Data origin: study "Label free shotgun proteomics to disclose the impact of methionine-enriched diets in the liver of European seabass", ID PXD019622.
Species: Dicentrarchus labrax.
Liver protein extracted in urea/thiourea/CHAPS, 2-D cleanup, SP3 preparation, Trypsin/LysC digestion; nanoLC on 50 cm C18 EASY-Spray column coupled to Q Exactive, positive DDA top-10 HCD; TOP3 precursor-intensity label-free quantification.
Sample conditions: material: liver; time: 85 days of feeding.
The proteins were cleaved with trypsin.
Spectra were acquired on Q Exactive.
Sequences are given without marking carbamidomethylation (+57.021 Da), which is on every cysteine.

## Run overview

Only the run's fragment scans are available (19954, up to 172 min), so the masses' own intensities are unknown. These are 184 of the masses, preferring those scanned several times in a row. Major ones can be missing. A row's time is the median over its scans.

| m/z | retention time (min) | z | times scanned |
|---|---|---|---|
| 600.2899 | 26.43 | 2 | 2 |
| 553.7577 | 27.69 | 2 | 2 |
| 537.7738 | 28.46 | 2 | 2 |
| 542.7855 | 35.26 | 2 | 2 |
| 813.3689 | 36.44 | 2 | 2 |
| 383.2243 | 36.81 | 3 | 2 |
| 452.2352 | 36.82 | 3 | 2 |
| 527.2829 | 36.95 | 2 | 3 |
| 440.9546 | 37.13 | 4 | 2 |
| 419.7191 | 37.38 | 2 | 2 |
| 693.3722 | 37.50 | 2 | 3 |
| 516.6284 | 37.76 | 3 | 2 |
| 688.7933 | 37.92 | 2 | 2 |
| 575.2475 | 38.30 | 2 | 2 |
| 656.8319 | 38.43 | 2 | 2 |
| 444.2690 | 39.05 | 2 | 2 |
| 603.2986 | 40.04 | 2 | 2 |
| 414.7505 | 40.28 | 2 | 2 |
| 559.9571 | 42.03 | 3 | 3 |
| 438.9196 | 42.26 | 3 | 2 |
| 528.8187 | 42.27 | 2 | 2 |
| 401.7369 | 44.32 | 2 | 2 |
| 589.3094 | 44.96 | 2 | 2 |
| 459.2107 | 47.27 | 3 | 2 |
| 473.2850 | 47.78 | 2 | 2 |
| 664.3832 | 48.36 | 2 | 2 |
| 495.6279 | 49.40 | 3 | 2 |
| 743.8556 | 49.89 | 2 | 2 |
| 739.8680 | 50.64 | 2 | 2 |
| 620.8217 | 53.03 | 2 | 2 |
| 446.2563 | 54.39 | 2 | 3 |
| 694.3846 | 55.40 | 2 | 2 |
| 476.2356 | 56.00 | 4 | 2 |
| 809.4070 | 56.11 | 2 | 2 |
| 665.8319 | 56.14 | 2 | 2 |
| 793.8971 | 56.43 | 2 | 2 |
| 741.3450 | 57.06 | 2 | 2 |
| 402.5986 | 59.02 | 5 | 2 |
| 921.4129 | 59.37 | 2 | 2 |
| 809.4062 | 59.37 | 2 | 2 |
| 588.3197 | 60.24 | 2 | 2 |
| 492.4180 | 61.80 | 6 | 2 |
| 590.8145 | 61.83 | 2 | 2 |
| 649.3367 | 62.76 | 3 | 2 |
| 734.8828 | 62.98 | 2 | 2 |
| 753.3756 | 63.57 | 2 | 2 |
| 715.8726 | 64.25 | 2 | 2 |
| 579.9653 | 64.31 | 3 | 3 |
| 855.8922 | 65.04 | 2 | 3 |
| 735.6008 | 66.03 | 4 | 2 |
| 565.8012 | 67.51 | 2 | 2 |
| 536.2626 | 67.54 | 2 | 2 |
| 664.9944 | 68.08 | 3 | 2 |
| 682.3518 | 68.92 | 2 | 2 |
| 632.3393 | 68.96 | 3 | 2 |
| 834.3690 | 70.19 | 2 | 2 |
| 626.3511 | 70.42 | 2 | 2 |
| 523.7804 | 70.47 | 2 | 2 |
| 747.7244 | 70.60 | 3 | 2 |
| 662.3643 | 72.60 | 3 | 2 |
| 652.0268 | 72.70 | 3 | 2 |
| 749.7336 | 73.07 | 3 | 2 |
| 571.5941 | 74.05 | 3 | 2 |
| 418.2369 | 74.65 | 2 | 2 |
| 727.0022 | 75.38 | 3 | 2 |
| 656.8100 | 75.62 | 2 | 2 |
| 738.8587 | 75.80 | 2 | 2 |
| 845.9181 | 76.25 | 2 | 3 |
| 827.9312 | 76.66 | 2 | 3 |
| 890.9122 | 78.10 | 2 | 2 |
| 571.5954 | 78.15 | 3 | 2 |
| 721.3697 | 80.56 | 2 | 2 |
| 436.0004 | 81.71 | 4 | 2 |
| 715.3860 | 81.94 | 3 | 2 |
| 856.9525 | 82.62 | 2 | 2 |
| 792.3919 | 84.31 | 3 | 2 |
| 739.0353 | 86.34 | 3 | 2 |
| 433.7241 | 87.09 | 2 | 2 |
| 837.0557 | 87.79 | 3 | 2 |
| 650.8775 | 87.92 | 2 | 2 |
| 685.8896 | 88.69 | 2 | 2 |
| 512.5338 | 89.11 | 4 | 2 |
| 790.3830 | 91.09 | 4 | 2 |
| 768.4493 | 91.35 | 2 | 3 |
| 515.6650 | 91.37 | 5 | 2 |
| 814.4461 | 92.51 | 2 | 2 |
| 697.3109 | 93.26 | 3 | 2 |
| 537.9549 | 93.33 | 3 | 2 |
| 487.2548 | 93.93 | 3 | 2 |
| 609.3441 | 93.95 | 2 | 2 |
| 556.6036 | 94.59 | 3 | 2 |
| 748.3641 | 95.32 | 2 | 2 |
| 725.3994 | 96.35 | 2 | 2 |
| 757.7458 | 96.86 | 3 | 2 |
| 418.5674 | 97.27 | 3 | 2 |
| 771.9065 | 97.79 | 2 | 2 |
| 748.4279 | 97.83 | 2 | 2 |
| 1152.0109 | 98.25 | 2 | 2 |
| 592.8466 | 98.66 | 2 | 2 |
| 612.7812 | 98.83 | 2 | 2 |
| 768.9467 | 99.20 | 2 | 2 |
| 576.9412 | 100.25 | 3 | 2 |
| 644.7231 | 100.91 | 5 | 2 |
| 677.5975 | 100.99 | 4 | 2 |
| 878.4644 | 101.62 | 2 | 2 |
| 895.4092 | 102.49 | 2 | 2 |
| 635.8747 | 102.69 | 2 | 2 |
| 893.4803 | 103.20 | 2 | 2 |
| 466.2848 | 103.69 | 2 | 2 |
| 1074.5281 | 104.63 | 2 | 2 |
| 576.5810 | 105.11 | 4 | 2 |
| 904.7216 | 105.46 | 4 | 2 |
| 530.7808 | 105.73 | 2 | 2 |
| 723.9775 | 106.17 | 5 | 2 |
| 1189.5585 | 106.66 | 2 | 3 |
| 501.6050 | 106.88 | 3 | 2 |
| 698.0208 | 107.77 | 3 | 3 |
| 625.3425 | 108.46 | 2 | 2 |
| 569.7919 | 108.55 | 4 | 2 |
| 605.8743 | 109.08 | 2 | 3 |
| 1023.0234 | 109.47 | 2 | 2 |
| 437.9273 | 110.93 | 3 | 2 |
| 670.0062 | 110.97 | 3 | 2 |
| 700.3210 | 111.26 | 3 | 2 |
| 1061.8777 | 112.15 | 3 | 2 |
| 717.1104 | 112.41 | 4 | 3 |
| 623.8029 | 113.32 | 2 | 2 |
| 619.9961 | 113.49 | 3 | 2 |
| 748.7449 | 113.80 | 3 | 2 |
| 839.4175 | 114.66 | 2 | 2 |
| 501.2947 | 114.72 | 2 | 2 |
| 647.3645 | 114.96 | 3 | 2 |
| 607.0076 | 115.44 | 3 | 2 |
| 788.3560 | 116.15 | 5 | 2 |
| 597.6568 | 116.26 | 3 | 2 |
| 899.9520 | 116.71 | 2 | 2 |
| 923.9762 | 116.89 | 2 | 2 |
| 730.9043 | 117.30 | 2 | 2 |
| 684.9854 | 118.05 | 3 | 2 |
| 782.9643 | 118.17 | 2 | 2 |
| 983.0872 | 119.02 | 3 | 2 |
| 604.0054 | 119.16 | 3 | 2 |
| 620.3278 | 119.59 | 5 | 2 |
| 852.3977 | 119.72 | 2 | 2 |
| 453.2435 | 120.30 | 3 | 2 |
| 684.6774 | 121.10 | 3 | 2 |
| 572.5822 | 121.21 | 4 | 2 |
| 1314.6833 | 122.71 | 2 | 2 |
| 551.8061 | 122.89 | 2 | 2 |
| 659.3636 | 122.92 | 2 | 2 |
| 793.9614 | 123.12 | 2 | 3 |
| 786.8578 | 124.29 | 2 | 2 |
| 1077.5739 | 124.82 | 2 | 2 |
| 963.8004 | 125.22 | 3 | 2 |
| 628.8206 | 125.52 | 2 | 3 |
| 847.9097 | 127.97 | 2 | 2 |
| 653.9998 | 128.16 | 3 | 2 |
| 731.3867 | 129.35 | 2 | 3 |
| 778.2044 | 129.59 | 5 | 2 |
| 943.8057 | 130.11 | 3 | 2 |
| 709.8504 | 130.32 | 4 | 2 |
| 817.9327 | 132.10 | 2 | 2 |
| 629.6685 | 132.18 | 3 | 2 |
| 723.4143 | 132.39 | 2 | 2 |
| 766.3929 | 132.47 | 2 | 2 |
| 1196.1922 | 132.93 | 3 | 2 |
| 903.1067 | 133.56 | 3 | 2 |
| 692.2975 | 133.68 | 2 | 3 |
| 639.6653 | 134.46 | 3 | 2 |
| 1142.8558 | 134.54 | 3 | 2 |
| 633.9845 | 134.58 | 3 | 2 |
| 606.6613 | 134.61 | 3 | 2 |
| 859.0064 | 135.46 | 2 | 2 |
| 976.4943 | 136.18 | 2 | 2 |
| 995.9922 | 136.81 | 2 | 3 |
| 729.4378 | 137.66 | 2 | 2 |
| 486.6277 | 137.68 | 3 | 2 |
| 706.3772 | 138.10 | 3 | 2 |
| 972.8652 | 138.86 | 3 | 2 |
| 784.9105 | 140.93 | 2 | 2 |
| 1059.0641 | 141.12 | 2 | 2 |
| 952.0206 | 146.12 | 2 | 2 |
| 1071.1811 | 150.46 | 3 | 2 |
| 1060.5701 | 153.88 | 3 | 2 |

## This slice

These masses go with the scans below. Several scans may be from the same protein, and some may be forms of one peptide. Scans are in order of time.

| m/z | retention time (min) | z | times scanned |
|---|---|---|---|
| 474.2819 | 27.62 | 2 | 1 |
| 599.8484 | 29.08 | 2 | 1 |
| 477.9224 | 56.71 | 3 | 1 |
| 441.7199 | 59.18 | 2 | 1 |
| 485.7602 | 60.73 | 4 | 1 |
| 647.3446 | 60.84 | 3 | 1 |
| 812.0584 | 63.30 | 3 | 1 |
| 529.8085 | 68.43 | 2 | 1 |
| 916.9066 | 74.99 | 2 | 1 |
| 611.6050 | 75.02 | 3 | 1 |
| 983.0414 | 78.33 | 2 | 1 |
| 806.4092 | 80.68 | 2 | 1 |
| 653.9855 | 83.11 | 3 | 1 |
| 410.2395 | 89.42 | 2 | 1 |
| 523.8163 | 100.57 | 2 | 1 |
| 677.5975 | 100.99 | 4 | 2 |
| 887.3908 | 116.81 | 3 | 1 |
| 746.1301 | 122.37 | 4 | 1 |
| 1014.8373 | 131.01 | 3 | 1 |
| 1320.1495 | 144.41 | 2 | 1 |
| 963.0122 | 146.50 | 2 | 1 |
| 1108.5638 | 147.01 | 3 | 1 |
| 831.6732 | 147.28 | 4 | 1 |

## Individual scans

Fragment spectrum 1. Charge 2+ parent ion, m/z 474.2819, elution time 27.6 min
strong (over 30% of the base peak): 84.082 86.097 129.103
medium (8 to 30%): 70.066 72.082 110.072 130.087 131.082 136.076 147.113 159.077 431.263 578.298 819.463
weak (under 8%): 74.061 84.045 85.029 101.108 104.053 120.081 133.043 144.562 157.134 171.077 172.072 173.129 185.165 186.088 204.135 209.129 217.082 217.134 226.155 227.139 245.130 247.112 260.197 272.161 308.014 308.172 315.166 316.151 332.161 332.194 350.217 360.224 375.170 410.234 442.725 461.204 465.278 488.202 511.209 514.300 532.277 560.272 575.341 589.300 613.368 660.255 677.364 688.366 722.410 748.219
Suggested sequence: KPFSEVIK (confidence 0.99)
Protein: Alanine aminotransferase 1 (si:ch211-217a12.1, A0A8C4NQU9)
Assigned peaks: 147.113 is y1 | 260.197 is y2 | 575.341 is y5 | 722.410 is y6 | 819.463 is y7 | 410.234 is y7 2+ | 226.155 is b2 | 589.300 is b5 | 688.366 is b6 | 129.103 is y1-H2O | 130.087 is y1-NH3 | 209.129 is b2-NH3 | 101.108 is a1 | 465.278 is parent-H2O 2+ | 316.151 is int. SEV | 332.161 is int. PFS | 461.204 is int. PFSE | 560.272 is int. PFSEV | 70.066 is imm. P | 72.082 is imm. V | 84.045 is imm. E-H2O | 84.082 is imm. K-NH3 | 86.097 is imm. L/I | 120.081 is imm. F

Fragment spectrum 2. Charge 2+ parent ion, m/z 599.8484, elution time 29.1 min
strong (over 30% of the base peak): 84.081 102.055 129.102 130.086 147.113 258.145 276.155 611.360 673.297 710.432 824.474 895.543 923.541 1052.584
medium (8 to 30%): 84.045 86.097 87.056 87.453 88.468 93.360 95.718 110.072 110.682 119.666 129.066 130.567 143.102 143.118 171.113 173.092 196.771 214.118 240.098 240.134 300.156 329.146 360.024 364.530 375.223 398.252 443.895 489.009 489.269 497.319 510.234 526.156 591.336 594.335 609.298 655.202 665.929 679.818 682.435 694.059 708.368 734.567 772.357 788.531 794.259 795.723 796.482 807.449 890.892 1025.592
Suggested sequence: RLQVNVNVEK (confidence 0.99)
Protein: Lysosome membrane protein 2 (scarb2c, A0A8C4HK37)
Assigned peaks: 147.113 is y1 | 276.155 is y2 | 375.223 is y3 | 489.269 is y4 | 398.252 is b3 | 497.319 is b4 | 611.360 is b5 | 710.432 is b6 | 824.474 is b7 | 923.541 is b8 | 1052.584 is b9 | 129.102 is y1-H2O | 130.086 is y1-NH3 | 258.145 is y2-H2O | 594.335 is b5-NH3 | 807.449 is b7-NH3 | 682.435 is a6 | 796.482 is a7 | 895.543 is a8 | 591.336 is parent-NH3 2+ | 214.118 is int. VN | 84.045 is imm. E-H2O | 84.081 is imm. K-NH3 | 86.097 is imm. L/I | 87.056 is imm. N | 102.055 is imm. E

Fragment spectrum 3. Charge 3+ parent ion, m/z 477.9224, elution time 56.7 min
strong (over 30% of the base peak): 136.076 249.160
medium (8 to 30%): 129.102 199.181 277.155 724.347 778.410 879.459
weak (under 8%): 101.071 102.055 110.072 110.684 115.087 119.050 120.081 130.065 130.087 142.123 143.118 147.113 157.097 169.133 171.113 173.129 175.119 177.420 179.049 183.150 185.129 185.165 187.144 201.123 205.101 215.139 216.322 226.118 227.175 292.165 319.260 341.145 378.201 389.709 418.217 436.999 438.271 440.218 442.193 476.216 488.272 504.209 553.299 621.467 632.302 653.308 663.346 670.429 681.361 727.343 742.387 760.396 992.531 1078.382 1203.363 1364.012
Suggested sequence: YLYLTPQDYKK (confidence 0.99)
Protein: acetyl-CoA carboxylase (acaca, A0A8C4HG19)
Assigned peaks: 147.113 is y1 | 438.271 is y3 | 681.361 is y5 | 778.410 is y6 | 389.709 is y6 2+ | 992.531 is y8 | 277.155 is b2 | 440.218 is b3 | 553.299 is b4 | 879.459 is b7 | 129.102 is y1-H2O | 130.087 is y1-NH3 | 663.346 is y5-H2O | 760.396 is y6-H2O | 249.160 is a2 | 187.144 is int. LT-CO | 215.139 is int. LT | 226.118 is int. PQ | 292.165 is int. YK | 341.145 is int. PQD | 378.201 is int. YLT | 442.193 is int. TPQD | 504.209 is int. PQDY | 632.302 is int. PQDYK | 101.071 is imm. Q | 136.076 is imm. Y

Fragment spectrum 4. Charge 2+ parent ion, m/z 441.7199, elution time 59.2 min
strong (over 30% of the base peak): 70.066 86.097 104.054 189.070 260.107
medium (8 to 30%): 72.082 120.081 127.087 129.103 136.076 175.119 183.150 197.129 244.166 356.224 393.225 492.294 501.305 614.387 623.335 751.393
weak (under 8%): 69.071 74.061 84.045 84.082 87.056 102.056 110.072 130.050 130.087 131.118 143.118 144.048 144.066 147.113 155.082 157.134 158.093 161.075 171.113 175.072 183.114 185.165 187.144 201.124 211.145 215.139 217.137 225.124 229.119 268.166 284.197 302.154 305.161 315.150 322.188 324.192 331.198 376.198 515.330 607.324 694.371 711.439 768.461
Suggested sequence: MGAMVAFR (confidence 0.99)
Protein: acetyl-CoA carboxylase (acaca, A0A8C4HG19)
Assigned peaks: 175.119 is y1 | 322.188 is y2 | 393.225 is y3 | 492.294 is y4 | 623.335 is y5 | 694.371 is y6 | 751.393 is y7 | 376.198 is y7 2+ | 189.070 is b2 | 260.107 is b3 | 158.093 is y1-NH3 | 305.161 is y2-NH3 | 161.075 is a2 | 143.118 is int. VA-CO | 171.113 is int. VA | 302.154 is int. AMV | 72.082 is imm. V | 104.054 is imm. M | 120.081 is imm. F

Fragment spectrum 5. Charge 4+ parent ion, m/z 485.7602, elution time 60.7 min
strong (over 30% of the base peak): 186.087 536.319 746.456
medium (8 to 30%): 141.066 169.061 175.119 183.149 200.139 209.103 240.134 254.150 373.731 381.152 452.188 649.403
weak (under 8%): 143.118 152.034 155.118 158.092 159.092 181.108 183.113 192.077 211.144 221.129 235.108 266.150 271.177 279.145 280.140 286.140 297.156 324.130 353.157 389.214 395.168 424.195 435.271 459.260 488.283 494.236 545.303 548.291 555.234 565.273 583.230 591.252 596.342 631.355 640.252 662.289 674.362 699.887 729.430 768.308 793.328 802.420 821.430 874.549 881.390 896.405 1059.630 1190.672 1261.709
Suggested sequence: ANIGDAHAMGQKPITFLR (confidence 0.99)
Protein: Alanine aminotransferase 1 (si:ch211-217a12.1, A0A8C4NQU9)
Assigned peaks: 175.119 is y1 | 435.271 is y3 | 536.319 is y4 | 649.403 is y5 | 746.456 is y6 | 373.731 is y6 2+ | 874.549 is y7 | 1059.630 is y9 | 1190.672 is y10 | 1261.709 is y11 | 631.355 is y11 2+ | 699.887 is y12 2+ | 821.430 is y15 2+ | 186.087 is b2 | 881.390 is b9 | 729.430 is y6-NH3 | 169.061 is b2-NH3 | 662.289 is b7-NH3 | 158.092 is a2 | 271.177 is a3 | 181.108 is int. AH-CO | 183.149 is int. PI-CO | 209.103 is int. AH | 211.144 is int. PI | 280.140 is int. AHA | 286.140 is int. IGD | 324.130 is int. DAH | 381.152 is int. GDAH | 395.168 is int. DAHA | 459.260 is int. PITF

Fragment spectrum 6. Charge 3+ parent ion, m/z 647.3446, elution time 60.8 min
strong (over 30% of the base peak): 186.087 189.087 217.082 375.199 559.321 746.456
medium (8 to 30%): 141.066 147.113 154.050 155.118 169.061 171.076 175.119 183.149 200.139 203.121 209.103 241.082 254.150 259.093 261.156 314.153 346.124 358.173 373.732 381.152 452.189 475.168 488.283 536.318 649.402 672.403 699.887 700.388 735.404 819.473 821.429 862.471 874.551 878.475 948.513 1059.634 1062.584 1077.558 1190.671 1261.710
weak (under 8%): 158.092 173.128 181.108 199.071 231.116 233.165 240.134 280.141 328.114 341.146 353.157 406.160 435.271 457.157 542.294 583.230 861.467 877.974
The same neutral mass as scan 5, at another charge and at about the same time. Shared peaks include that scan's y6, y6 2+, y7, y9, y10, y11, y12 2+ and y15 2+.
Suggested sequence: ANIGDAHAMGQKPITFLR (confidence 0.99)
Protein: Alanine aminotransferase 1 (si:ch211-217a12.1, A0A8C4NQU9)
Assigned peaks: 175.119 is y1 | 435.271 is y3 | 536.318 is y4 | 649.402 is y5 | 746.456 is y6 | 373.732 is y6 2+ | 874.551 is y7 | 1059.634 is y9 | 1190.671 is y10 | 1261.710 is y11 | 699.887 is y12 2+ | 735.404 is y13 2+ | 821.429 is y15 2+ | 877.974 is y16 2+ | 186.087 is b2 | 169.061 is b2-NH3 | 158.092 is a2 | 280.141 is int. AHA | 381.152 is int. GDAH | 700.388 is y12 2+ iso1 | 878.475 is y16 2+ iso1

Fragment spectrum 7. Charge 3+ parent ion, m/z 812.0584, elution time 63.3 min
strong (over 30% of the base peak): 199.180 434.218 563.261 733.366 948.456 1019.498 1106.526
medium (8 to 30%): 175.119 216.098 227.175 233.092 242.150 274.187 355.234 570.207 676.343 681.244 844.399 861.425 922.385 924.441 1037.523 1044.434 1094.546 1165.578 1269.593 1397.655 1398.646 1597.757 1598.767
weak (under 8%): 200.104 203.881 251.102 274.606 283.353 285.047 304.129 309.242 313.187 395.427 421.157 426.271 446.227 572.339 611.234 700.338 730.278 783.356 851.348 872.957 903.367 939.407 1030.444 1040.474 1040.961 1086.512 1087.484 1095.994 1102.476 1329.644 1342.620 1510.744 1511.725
Suggested sequence: ILQACGGHSIGAYSASQGIECVR (confidence 0.99)
Protein: Alanine aminotransferase 1 (si:ch211-217a12.1, A0A8C4NQU9)
Assigned peaks: 175.119 is y1 | 274.187 is y2 | 434.218 is y3 | 563.261 is y4 | 676.343 is y5 | 733.366 is y6 | 861.425 is y7 | 948.456 is y8 | 1019.498 is y9 | 1106.526 is y10 | 1269.593 is y11 | 1397.655 is y13 | 1510.744 is y14 | 1597.757 is y15 | 1040.474 is y20 2+ | 227.175 is b2 | 355.234 is b3 | 426.271 is b4 | 700.338 is b7 | 924.441 is b9 | 1037.523 is b10 | 1094.546 is b11 | 1165.578 is b12 | 844.399 is y7-NH3 | 1095.994 is y21-NH3 2+ | 1398.646 is b14-NH3 | 199.180 is a2 | 200.104 is int. QA | 216.098 is int. SQ | 233.092 is int. YS-H2O | 242.150 is int. LQ | 251.102 is int. YS | 313.187 is int. LQA | 1598.767 is y15 iso1

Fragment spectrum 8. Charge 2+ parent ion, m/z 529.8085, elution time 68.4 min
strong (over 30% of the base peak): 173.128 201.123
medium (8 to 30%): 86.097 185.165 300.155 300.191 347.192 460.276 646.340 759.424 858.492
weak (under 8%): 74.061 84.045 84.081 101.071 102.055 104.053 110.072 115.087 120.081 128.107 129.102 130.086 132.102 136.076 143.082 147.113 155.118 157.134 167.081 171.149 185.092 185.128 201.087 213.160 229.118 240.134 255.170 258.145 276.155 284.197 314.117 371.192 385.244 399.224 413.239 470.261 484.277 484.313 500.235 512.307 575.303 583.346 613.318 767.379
Suggested sequence: TVVLADLAEK (confidence 0.99)
Protein: Alanine aminotransferase 1 (si:ch211-217a12.1, A0A8C4NQU9)
Assigned peaks: 147.113 is y1 | 276.155 is y2 | 347.192 is y3 | 460.276 is y4 | 575.303 is y5 | 646.340 is y6 | 759.424 is y7 | 858.492 is y8 | 201.123 is b2 | 300.191 is b3 | 484.313 is b5 | 129.102 is y1-H2O | 130.086 is y1-NH3 | 258.145 is y2-H2O | 74.061 is a1 | 173.128 is a2 | 157.134 is int. LA-CO | 185.128 is int. LA | 185.165 is int. VL-CO | 201.087 is int. AE | 213.160 is int. VL | 229.118 is int. DL | 284.197 is int. VLA | 300.155 is int. LAD | 371.192 is int. ADLA | 399.224 is int. VLAD | 413.239 is int. LADL | 84.045 is imm. E-H2O | 84.081 is imm. K-NH3 | 86.097 is imm. L/I | 102.055 is imm. E

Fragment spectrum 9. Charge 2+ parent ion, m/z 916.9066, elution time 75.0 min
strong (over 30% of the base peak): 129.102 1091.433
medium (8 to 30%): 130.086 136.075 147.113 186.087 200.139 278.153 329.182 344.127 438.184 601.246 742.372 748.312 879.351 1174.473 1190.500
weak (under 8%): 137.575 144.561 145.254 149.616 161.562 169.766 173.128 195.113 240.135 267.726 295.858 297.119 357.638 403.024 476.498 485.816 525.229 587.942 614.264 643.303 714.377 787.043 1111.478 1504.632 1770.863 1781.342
Suggested sequence: AKEEGQVPDMFYCMK (confidence 0.99)
Protein: Alanine aminotransferase 1 (si:ch211-217a12.1, A0A8C4NQU9)
Assigned peaks: 147.113 is y1 | 278.153 is y2 | 438.184 is y3 | 601.246 is y4 | 748.312 is y5 | 879.351 is y6 | 1091.433 is y8 | 1190.500 is y9 | 1504.632 is y12 | 200.139 is b2 | 329.182 is b3 | 643.303 is b6 | 742.372 is b7 | 129.102 is y1-H2O | 130.086 is y1-NH3 | 714.377 is a7 | 186.087 is int. GQ | 344.127 is int. PDM | 136.075 is imm. Y

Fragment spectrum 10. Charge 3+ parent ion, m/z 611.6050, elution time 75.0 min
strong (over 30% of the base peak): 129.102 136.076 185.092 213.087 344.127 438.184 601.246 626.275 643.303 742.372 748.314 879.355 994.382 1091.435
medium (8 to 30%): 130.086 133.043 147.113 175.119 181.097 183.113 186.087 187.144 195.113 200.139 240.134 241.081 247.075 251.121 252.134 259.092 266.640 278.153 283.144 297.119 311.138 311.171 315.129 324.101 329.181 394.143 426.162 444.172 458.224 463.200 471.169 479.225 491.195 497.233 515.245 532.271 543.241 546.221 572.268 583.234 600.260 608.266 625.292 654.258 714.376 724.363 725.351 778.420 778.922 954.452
Same neutral mass as scan 9, in a different charge state and at about the same time. The peaks in common include scan 9's b7, y1, y2, y3, y4, y5, y6 and y8.
Suggested sequence: AKEEGQVPDMFYCMK (confidence 0.99)
Protein: Alanine aminotransferase 1 (si:ch211-217a12.1, A0A8C4NQU9)
Assigned peaks: 147.113 is y1 | 278.153 is y2 | 438.184 is y3 | 601.246 is y4 | 748.314 is y5 | 879.355 is y6 | 994.382 is y7 | 1091.435 is y8 | 546.221 is y8 2+ | 200.139 is b2 | 329.181 is b3 | 458.224 is b4 | 515.245 is b5 | 643.303 is b6 | 742.372 is b7 | 954.452 is b9 | 129.102 is y1-H2O | 130.086 is y1-NH3 | 583.234 is y4-H2O | 183.113 is b2-NH3 | 311.171 is b3-H2O | 497.233 is b5-H2O | 625.292 is b6-H2O | 626.275 is b6-NH3 | 724.363 is b7-H2O | 725.351 is b7-NH3 | 608.266 is b11-NH3 2+ | 714.376 is a7 | 185.092 is int. PD-CO | 186.087 is int. GQ | 213.087 is int. PD | 241.081 is int. EE-H2O | 247.075 is int. DM | 259.092 is int. EE | 283.144 is int. FY-CO | 297.119 is int. EGQ-H2O | 311.138 is int. FY | 315.129 is int. EGQ | 324.101 is int. YC | 344.127 is int. PDM | 394.143 is int. DMF | 444.172 is int. EEGQ | 471.169 is int. FYC | 491.195 is int. PDMF | 654.258 is int. PDMFY | 133.043 is imm. C(cam) | 136.076 is imm. Y

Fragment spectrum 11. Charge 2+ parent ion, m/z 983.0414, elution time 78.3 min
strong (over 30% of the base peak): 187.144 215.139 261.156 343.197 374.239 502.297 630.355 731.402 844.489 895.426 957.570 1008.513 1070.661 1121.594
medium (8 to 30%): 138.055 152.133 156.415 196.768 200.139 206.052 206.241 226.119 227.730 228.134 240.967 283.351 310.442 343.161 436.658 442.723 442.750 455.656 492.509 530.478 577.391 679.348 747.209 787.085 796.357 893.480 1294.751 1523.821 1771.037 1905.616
Suggested sequence: TIQVDNSHIILTGAGALNK (confidence 0.99)
Protein: acetyl-CoA carboxylase (acaca, A0A8C4HG19)
Assigned peaks: 261.156 is y2 | 374.239 is y3 | 502.297 is y5 | 630.355 is y7 | 731.402 is y8 | 844.489 is y9 | 957.570 is y10 | 1070.661 is y11 | 1294.751 is y13 | 1523.821 is y15 | 215.139 is b2 | 343.197 is b3 | 895.426 is b8 | 1008.513 is b9 | 1121.594 is b10 | 187.144 is a2 | 200.139 is int. QV-CO | 228.134 is int. QV | 343.161 is int. QVD

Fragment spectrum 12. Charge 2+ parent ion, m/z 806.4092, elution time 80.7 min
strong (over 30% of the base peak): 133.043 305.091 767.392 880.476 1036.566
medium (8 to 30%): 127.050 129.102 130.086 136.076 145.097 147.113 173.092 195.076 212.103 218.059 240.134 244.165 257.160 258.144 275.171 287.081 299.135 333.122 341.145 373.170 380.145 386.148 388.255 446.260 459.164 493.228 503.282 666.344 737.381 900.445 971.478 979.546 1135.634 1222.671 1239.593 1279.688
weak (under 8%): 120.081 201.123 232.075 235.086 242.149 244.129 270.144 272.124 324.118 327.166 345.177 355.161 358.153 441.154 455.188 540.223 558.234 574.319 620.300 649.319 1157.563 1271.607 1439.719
Suggested sequence: TACGSVGVLTYDLQK (confidence 0.99)
Protein: Uncharacterized protein (A0A8P4K3G8)
Assigned peaks: 147.113 is y1 | 275.171 is y2 | 388.255 is y3 | 503.282 is y4 | 666.344 is y5 | 767.392 is y6 | 880.476 is y7 | 979.546 is y8 | 1036.566 is y9 | 1135.634 is y10 | 1222.671 is y11 | 1279.688 is y12 | 1439.719 is y13 | 173.092 is b2 | 333.122 is b3 | 129.102 is y1-H2O | 130.086 is y1-NH3 | 257.160 is y2-H2O | 258.144 is y2-NH3 | 649.319 is y5-NH3 | 459.164 is b5-H2O | 558.234 is b6-H2O | 145.097 is a2 | 218.059 is int. CG | 232.075 is int. AC | 242.149 is int. LQ | 244.129 is int. GSV | 287.081 is int. CGS-H2O | 305.091 is int. CGS | 380.145 is int. TYD | 493.228 is int. LTYD | 133.043 is imm. C(cam) | 136.076 is imm. Y

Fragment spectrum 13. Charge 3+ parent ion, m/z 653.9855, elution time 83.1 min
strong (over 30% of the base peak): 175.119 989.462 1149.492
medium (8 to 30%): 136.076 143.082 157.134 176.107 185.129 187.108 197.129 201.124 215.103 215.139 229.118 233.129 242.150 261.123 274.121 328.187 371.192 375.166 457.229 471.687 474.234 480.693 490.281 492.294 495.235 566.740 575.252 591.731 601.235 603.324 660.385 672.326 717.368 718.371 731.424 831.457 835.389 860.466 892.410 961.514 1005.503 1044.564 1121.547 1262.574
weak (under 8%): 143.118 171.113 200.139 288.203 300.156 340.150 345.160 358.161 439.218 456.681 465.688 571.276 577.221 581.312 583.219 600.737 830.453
Suggested sequence: AAVEIDVLCPGYTHMQR (confidence 0.99)
Protein: Argininosuccinate lyase (A0A8C4GDS4)
Assigned peaks: 175.119 is y1 | 571.276 is y4 | 672.326 is y5 | 835.389 is y6 | 892.410 is y7 | 989.462 is y8 | 495.235 is y8 2+ | 1149.492 is y9 | 575.252 is y9 2+ | 1262.574 is y10 | 143.082 is b2 | 242.150 is b3 | 371.192 is b4 | 566.740 is y9-NH3 2+ | 300.156 is int. AVE | 328.187 is int. IDV | 340.150 is int. EID-H2O | 358.161 is int. EID | 457.229 is int. VEID | 136.076 is imm. Y

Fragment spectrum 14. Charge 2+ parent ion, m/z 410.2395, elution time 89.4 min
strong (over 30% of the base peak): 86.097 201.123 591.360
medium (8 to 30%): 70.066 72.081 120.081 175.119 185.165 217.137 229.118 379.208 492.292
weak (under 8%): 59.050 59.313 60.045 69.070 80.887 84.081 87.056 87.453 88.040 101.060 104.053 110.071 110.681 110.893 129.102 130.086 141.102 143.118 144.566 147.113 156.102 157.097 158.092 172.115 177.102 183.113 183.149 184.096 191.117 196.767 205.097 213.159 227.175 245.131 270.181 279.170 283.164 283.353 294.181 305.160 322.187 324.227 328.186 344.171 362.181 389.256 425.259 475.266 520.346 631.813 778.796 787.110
Suggested sequence: DIVLGFR (confidence 0.99)
Protein: D-amino-acid oxidase (LOC127376283, A0A8P4K1V8)
Assigned peaks: 175.119 is y1 | 322.187 is y2 | 379.208 is y3 | 492.292 is y4 | 591.360 is y5 | 229.118 is b2 | 328.186 is b3 | 158.092 is y1-NH3 | 305.160 is y2-NH3 | 362.181 is y3-NH3 | 475.266 is y4-NH3 | 88.040 is a1 | 201.123 is a2 | 177.102 is int. GF-CO | 185.165 is int. IV-CO | 205.097 is int. GF | 213.159 is int. IV | 270.181 is int. VLG | 72.081 is imm. V | 86.097 is imm. L/I | 120.081 is imm. F

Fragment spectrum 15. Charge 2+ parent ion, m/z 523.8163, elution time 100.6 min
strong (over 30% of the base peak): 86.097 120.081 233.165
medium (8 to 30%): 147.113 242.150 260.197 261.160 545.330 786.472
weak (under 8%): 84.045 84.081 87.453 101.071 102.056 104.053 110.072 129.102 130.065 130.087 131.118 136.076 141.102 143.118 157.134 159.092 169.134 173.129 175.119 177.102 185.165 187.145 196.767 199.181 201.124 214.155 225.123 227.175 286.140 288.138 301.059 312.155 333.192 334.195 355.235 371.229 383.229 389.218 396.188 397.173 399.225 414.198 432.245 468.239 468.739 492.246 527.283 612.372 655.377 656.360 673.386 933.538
Suggested sequence: IFLQIGDIK (confidence 0.99)
Protein: Trafficking protein particle complex subunit 12 (trappc12, A0A8C4EY29)
Assigned peaks: 147.113 is y1 | 260.197 is y2 | 432.245 is y4 | 545.330 is y5 | 673.386 is y6 | 786.472 is y7 | 933.538 is y8 | 261.160 is b2 | 129.102 is y1-H2O | 130.087 is y1-NH3 | 656.360 is y6-NH3 | 655.377 is b6-NH3 | 233.165 is a2 | 214.155 is int. LQ-CO | 242.150 is int. LQ | 286.140 is int. IGD | 355.235 is int. LQI | 389.218 is int. FLQ | 399.225 is int. IGDI | 414.198 is int. QIGD | 84.045 is imm. Q-NH3 | 84.081 is imm. K-NH3 | 86.097 is imm. L/I | 101.071 is imm. Q | 120.081 is imm. F

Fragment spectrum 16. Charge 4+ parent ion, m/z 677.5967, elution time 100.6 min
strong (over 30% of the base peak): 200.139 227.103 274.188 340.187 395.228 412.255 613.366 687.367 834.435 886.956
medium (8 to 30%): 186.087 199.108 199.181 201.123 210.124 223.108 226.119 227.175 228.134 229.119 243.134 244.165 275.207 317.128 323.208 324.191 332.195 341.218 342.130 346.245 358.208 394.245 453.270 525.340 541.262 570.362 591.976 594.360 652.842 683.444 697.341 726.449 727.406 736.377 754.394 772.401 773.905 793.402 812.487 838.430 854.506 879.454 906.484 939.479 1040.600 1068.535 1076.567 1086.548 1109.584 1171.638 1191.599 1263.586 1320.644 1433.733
Suggested sequence: QVLALCSYPELLEDNKFPEDAKK (confidence 0.99)
Protein: Alanine aminotransferase 1 (si:ch211-217a12.1, A0A8C4NQU9)
Assigned peaks: 275.207 is y2 | 346.245 is y3 | 687.367 is y6 | 834.435 is y7 | 1076.567 is y9 | 1191.599 is y10 | 1320.644 is y11 | 1433.733 is y12 | 773.905 is y13 2+ | 838.430 is y14 2+ | 886.956 is y15 2+ | 228.134 is b2 | 341.218 is b3 | 412.255 is b4 | 525.340 is b5 | 772.401 is b7 | 210.124 is b2-H2O | 323.208 is b3-H2O | 324.191 is b3-NH3 | 394.245 is b4-H2O | 395.228 is b4-NH3 | 754.394 is b7-H2O | 200.139 is a2 | 199.108 is int. PE-CO | 199.181 is int. LL-CO | 227.103 is int. PE | 227.175 is int. LL | 243.134 is int. EL | 340.187 is int. PEL | 342.130 is int. PED | 453.270 is int. PELL | 541.262 is int. PEDAK | 697.341 is int. PELLED

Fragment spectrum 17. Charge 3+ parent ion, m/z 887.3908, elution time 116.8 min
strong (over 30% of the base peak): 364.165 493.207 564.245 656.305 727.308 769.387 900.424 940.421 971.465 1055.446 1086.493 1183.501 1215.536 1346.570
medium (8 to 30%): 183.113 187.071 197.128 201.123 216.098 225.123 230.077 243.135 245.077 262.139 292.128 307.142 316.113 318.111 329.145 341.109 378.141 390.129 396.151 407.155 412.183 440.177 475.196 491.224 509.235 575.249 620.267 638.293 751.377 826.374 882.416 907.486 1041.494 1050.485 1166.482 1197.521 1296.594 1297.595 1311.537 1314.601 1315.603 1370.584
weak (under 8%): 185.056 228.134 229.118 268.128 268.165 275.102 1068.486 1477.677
Suggested sequence: EEHLFLMADEVYQDNVYAEGCK (confidence 0.99)
Protein: Alanine aminotransferase 1 (si:ch211-217a12.1, A0A8C4NQU9)
Assigned peaks: 307.142 is y2 | 364.165 is y3 | 493.207 is y4 | 564.245 is y5 | 727.308 is y6 | 826.374 is y7 | 940.421 is y8 | 1055.446 is y9 | 1183.501 is y10 | 1346.570 is y11 | 396.151 is b3 | 509.235 is b4 | 656.305 is b5 | 769.387 is b6 | 900.424 is b7 | 971.465 is b8 | 1086.493 is b9 | 1215.536 is b10 | 1314.601 is b11 | 1477.677 is b12 | 475.196 is y4-H2O | 1166.482 is y10-NH3 | 378.141 is b3-H2O | 491.224 is b4-H2O | 638.293 is b5-H2O | 751.377 is b6-H2O | 882.416 is b7-H2O | 1068.486 is b9-H2O | 1197.521 is b10-H2O | 1296.594 is b11-H2O | 187.071 is int. AD | 201.123 is int. EV-CO | 229.118 is int. EV | 230.077 is int. DN | 245.077 is int. DE | 292.128 is int. YQ | 316.113 is int. ADE | 318.111 is int. MAD | 329.145 is int. DNV | 407.155 is int. YQD | 1297.595 is b11-H2O iso1 | 1315.603 is b11 iso1

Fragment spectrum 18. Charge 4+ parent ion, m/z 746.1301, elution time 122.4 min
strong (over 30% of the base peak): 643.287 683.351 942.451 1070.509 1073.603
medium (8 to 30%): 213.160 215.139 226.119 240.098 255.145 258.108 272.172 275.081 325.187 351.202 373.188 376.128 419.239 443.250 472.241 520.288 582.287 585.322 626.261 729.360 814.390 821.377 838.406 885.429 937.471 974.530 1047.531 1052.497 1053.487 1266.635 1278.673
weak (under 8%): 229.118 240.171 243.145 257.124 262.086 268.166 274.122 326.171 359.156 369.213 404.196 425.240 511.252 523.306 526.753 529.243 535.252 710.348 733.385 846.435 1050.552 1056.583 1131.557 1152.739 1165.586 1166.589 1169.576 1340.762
Suggested sequence: LTEQIFNKVPGITCNPVQGAMYTFPR (confidence 0.99)
Protein: Alanine aminotransferase 1 (si:ch211-217a12.1, A0A8C4NQU9)
Assigned peaks: 272.172 is y2 | 419.239 is y3 | 520.288 is y4 | 683.351 is y5 | 814.390 is y6 | 885.429 is y7 | 942.451 is y8 | 1070.509 is y9 | 1169.576 is y10 | 1266.635 is y11 | 821.377 is y14 2+ | 215.139 is b2 | 472.241 is b4 | 585.322 is b5 | 846.435 is b7 | 974.530 is b8 | 1073.603 is b9 | 1340.762 is b12 | 255.145 is y2-NH3 | 1052.497 is y9-H2O | 1053.487 is y9-NH3 | 526.753 is y9-H2O 2+ | 326.171 is b3-H2O | 240.098 is int. EQ-H2O | 243.145 is int. NK | 257.124 is int. QGA | 258.108 is int. EQ | 262.086 is int. TC | 268.166 is int. PGI | 275.081 is int. CN | 325.187 is int. PVQ | 359.156 is int. TEQ | 369.213 is int. PGIT | 376.128 is int. TCN | 529.243 is int. PGITC | 643.287 is int. PGITCN

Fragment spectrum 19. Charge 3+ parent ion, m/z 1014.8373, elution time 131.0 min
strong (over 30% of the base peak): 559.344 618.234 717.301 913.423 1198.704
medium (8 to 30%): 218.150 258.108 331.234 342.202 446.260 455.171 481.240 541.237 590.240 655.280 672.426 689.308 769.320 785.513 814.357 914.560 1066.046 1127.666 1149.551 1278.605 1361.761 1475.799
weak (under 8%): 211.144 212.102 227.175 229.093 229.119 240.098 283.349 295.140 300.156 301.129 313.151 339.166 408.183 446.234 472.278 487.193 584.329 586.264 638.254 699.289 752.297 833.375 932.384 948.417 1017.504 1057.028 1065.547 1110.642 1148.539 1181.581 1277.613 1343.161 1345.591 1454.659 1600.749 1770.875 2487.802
Suggested sequence: MADHYVPVPGGTNNNNYANVELILDIAK (confidence 0.99)
Protein: acetyl-CoA carboxylase (acaca, A0A8C4HG19)
Assigned peaks: 218.150 is y2 | 331.234 is y3 | 446.260 is y4 | 559.344 is y5 | 672.426 is y6 | 785.513 is y7 | 914.560 is y8 | 1127.666 is y10 | 1198.704 is y11 | 1361.761 is y12 | 1475.799 is y13 | 1065.547 is y20 2+ | 455.171 is b4 | 618.234 is b5 | 717.301 is b6 | 814.357 is b7 | 913.423 is b8 | 1110.642 is y10-NH3 | 1057.028 is y20-NH3 2+ | 699.289 is b6-H2O | 590.240 is a5 | 689.308 is a6 | 212.102 is int. PGG | 227.175 is int. LI | 229.093 is int. NN | 229.119 is int. VE | 300.156 is int. DIA | 301.129 is int. HY | 313.151 is int. PGGT | 342.202 is int. VEL | 487.193 is int. ADHY | 541.237 is int. PGGTNN

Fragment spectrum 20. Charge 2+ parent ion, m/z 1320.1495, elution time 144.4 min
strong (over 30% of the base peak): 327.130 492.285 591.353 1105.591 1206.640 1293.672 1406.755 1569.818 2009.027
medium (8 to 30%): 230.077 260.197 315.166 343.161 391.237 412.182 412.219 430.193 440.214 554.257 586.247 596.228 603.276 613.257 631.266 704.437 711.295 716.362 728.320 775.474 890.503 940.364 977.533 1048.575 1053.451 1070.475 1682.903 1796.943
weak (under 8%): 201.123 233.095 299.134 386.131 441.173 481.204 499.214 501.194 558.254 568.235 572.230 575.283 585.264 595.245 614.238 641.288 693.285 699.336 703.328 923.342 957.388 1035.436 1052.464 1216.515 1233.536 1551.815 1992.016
Suggested sequence: DGGISSNPDNIYLSTGASDAIVTMLK (confidence 0.99)
Protein: Alanine aminotransferase 1 (si:ch211-217a12.1, A0A8C4NQU9)
Assigned peaks: 260.197 is y2 | 391.237 is y3 | 492.285 is y4 | 591.353 is y5 | 704.437 is y6 | 775.474 is y7 | 890.503 is y8 | 977.533 is y9 | 1048.575 is y10 | 1105.591 is y11 | 1206.640 is y12 | 1293.672 is y13 | 1406.755 is y14 | 1569.818 is y15 | 1682.903 is y16 | 1796.943 is y17 | 2009.027 is y19 | 230.077 is b3 | 343.161 is b4 | 430.193 is b5 | 631.266 is b7 | 728.320 is b8 | 957.388 is b10 | 1070.475 is b11 | 1233.536 is b12 | 1551.815 is y15-H2O | 412.182 is b5-H2O | 499.214 is b6-H2O | 613.257 is b7-H2O | 614.238 is b7-NH3 | 711.295 is b8-NH3 | 940.364 is b10-NH3 | 1052.464 is b11-H2O | 1053.451 is b11-NH3 | 1216.515 is b12-NH3 | 315.166 is a4 | 603.276 is a7 | 201.123 is int. IS | 233.095 is int. TM | 299.134 is int. SNP | 327.130 is int. NPD | 440.214 is int. PDNI | 441.173 is int. NPDN | 716.362 is int. PDNIYL

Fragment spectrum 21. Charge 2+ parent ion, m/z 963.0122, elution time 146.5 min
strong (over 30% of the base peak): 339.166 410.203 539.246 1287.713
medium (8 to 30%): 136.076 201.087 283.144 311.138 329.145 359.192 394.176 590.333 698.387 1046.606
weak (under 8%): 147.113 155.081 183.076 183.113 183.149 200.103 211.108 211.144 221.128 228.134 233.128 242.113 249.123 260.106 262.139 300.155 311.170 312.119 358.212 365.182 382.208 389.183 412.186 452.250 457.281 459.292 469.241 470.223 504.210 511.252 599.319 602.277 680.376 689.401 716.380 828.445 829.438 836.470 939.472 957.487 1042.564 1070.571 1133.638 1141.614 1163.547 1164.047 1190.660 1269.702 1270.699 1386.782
Suggested sequence: [Gln->pyro-Glu]-QVQAEVPGSPIFVMQLAK (confidence 0.99)
Protein: acetyl-CoA carboxylase (acaca, A0A8C4HG19)
Assigned peaks: 147.113 is y1 | 459.292 is y4 | 590.333 is y5 | 689.401 is y6 | 836.470 is y7 | 1046.606 is y9 | 1133.638 is y10 | 1190.660 is y11 | 1287.713 is y12 | 1386.782 is y13 | 211.108 is b2 | 339.166 is b3 | 410.203 is b4 | 539.246 is b5 | 1269.702 is y12-H2O | 183.113 is a2 | 311.170 is a3 | 382.208 is a4 | 511.252 is a5 | 155.081 is int. PG | 183.076 is int. AE-H2O | 183.149 is int. PI-CO | 200.103 is int. QA | 201.087 is int. AE | 211.144 is int. PI | 228.134 is int. VQ | 242.113 is int. PGS | 260.106 is int. MQ | 300.155 is int. AEV | 329.145 is int. QAE | 358.212 is int. PIF | 452.250 is int. PGSPI | 457.281 is int. PIFV | 599.319 is int. PGSPIF | 716.380 is int. PIFVMQ | 1270.699 is y12-H2O iso1

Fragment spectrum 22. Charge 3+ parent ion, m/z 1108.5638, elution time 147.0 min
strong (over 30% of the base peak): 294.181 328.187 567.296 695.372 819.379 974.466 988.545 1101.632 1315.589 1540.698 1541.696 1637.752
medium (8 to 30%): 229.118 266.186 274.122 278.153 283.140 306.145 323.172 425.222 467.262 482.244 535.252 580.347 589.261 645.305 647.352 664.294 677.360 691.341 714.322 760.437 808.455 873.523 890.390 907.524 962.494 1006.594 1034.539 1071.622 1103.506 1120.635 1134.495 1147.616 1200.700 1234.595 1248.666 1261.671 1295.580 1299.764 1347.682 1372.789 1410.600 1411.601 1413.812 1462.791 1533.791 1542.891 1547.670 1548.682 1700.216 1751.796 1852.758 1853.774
Suggested sequence: LCPPVPGQALLDLVVNPPQPDEPSYTTFMK (confidence 0.90)
Protein: Alanine aminotransferase 1 (si:ch211-217a12.1, A0A8C4NQU9)
Assigned peaks: 278.153 is y2 | 425.222 is y3 | 974.466 is y8 | 1103.506 is y9 | 1315.589 is y11 | 1540.698 is y13 | 1637.752 is y14 | 819.379 is y14 2+ | 1751.796 is y15 | 274.122 is b2 | 567.296 is b5 | 1261.671 is b12 | 283.140 is int. PGQ | 294.181 is int. PPV | 323.172 is int. PPQ | 328.187 is int. DLV | 467.262 is int. PGQAL | 535.252 is int. PPQPD | 580.347 is int. PGQALL | 664.294 is int. PPQPDE | 1541.696 is y13 iso1

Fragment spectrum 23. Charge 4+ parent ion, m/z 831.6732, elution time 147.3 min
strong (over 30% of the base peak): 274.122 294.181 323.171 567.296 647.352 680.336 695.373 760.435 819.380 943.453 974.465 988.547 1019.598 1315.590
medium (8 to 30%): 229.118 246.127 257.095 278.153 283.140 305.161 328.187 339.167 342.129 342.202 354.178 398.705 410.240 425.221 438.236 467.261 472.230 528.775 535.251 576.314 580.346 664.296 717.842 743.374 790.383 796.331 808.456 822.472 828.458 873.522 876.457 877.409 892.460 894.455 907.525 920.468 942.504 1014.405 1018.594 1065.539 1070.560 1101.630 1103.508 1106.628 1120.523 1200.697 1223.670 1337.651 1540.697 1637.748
Same neutral mass as scan 22, in a different charge state and at about the same time. The peaks in common include that scan's y2, y3, y8, y9, y11, y13, y14 and y14 2+.
Suggested sequence: LCPPVPGQALLDLVVNPPQPDEPSYTTFMK (confidence 0.90)
Protein: Alanine aminotransferase 1 (si:ch211-217a12.1, A0A8C4NQU9)
Assigned peaks: 278.153 is y2 | 425.221 is y3 | 790.383 is y6 | 877.409 is y7 | 974.465 is y8 | 1103.508 is y9 | 1315.590 is y11 | 1540.697 is y13 | 1637.748 is y14 | 819.380 is y14 2+ | 274.122 is b2 | 567.296 is b5 | 920.468 is b9 | 246.127 is a2 | 283.140 is int. PGQ | 294.181 is int. PPV | 323.171 is int. PPQ | 328.187 is int. DLV | 342.129 is int. PDE | 342.202 is int. LLD | 354.178 is int. PGQA | 410.240 is int. VVNP | 467.261 is int. PGQAL | 535.251 is int. PPQPD | 576.314 is int. PPVPGQ | 580.346 is int. PGQALL | 664.296 is int. PPQPDE

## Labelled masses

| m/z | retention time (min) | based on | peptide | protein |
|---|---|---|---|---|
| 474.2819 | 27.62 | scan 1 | KPFSEVIK | si:ch211-217a12.1 |
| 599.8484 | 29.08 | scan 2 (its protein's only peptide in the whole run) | RLQVNVNVEK | scarb2c (rests on one peptide) |
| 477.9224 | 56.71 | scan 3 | YLYLTPQDYKK | acaca |
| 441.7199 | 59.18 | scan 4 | MGAMVAFR | acaca |
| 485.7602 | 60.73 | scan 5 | ANIGDAHAMGQKPITFLR | si:ch211-217a12.1 |
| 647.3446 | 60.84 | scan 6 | ANIGDAHAMGQKPITFLR | si:ch211-217a12.1 |
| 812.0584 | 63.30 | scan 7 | ILQACGGHSIGAYSASQGIECVR | si:ch211-217a12.1 |
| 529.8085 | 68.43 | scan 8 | TVVLADLAEK | si:ch211-217a12.1 |
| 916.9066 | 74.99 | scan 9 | AKEEGQVPDMFYCMK | si:ch211-217a12.1 |
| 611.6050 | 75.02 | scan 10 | AKEEGQVPDMFYCMK | si:ch211-217a12.1 |
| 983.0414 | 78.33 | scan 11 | TIQVDNSHIILTGAGALNK | acaca |
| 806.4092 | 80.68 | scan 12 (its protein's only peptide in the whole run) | TACGSVGVLTYDLQK | Uncharacterized protein (A0A8P4K3G8) (rests on one peptide) |
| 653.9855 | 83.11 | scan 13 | AAVEIDVLCPGYTHMQR | Argininosuccinate lyase (A0A8C4GDS4) |
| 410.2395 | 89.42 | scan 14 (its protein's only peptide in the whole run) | DIVLGFR | D-amino-acid oxidase (A0A8P4K1V8) (rests on one peptide) |
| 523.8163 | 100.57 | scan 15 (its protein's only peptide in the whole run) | IFLQIGDIK | trappc12 (rests on one peptide) |
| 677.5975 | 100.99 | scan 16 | QVLALCSYPELLEDNKFPEDAKK | si:ch211-217a12.1 |
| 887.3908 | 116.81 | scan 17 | EEHLFLMADEVYQDNVYAEGCK | si:ch211-217a12.1 |
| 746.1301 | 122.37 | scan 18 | LTEQIFNKVPGITCNPVQGAMYTFPR | si:ch211-217a12.1 |
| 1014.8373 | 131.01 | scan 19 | MADHYVPVPGGTNNNNYANVELILDIAK | acaca |
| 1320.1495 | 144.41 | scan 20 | DGGISSNPDNIYLSTGASDAIVTMLK | si:ch211-217a12.1 |
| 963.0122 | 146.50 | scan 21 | [Gln->pyro-Glu]-QVQAEVPGSPIFVMQLAK | acaca |
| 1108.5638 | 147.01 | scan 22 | LCPPVPGQALLDLVVNPPQPDEPSYTTFMK | si:ch211-217a12.1 |
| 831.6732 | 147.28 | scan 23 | LCPPVPGQALLDLVVNPPQPDEPSYTTFMK | si:ch211-217a12.1 |

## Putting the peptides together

- Scans 1, 5, 6, 7, 8, 9, 10, 16, 17, 18, 20, 22 and 23: 10 peptides of Alanine aminotransferase 1 (si:ch211-217a12.1, A0A8C4NQU9). These scans cover residues 111-159, 164-186, 197-222, 317-338, 401-430, 433-442, 445-470 and 481-495 of its 549 residues.
- Scans 3, 4, 11, 19 and 21: 5 peptides of acetyl-CoA carboxylase (acaca, A0A8C4HG19). These scans cover residues 209-236, 374-391, 1321-1328, 1832-1842 and 1920-1938 of its 2429 residues.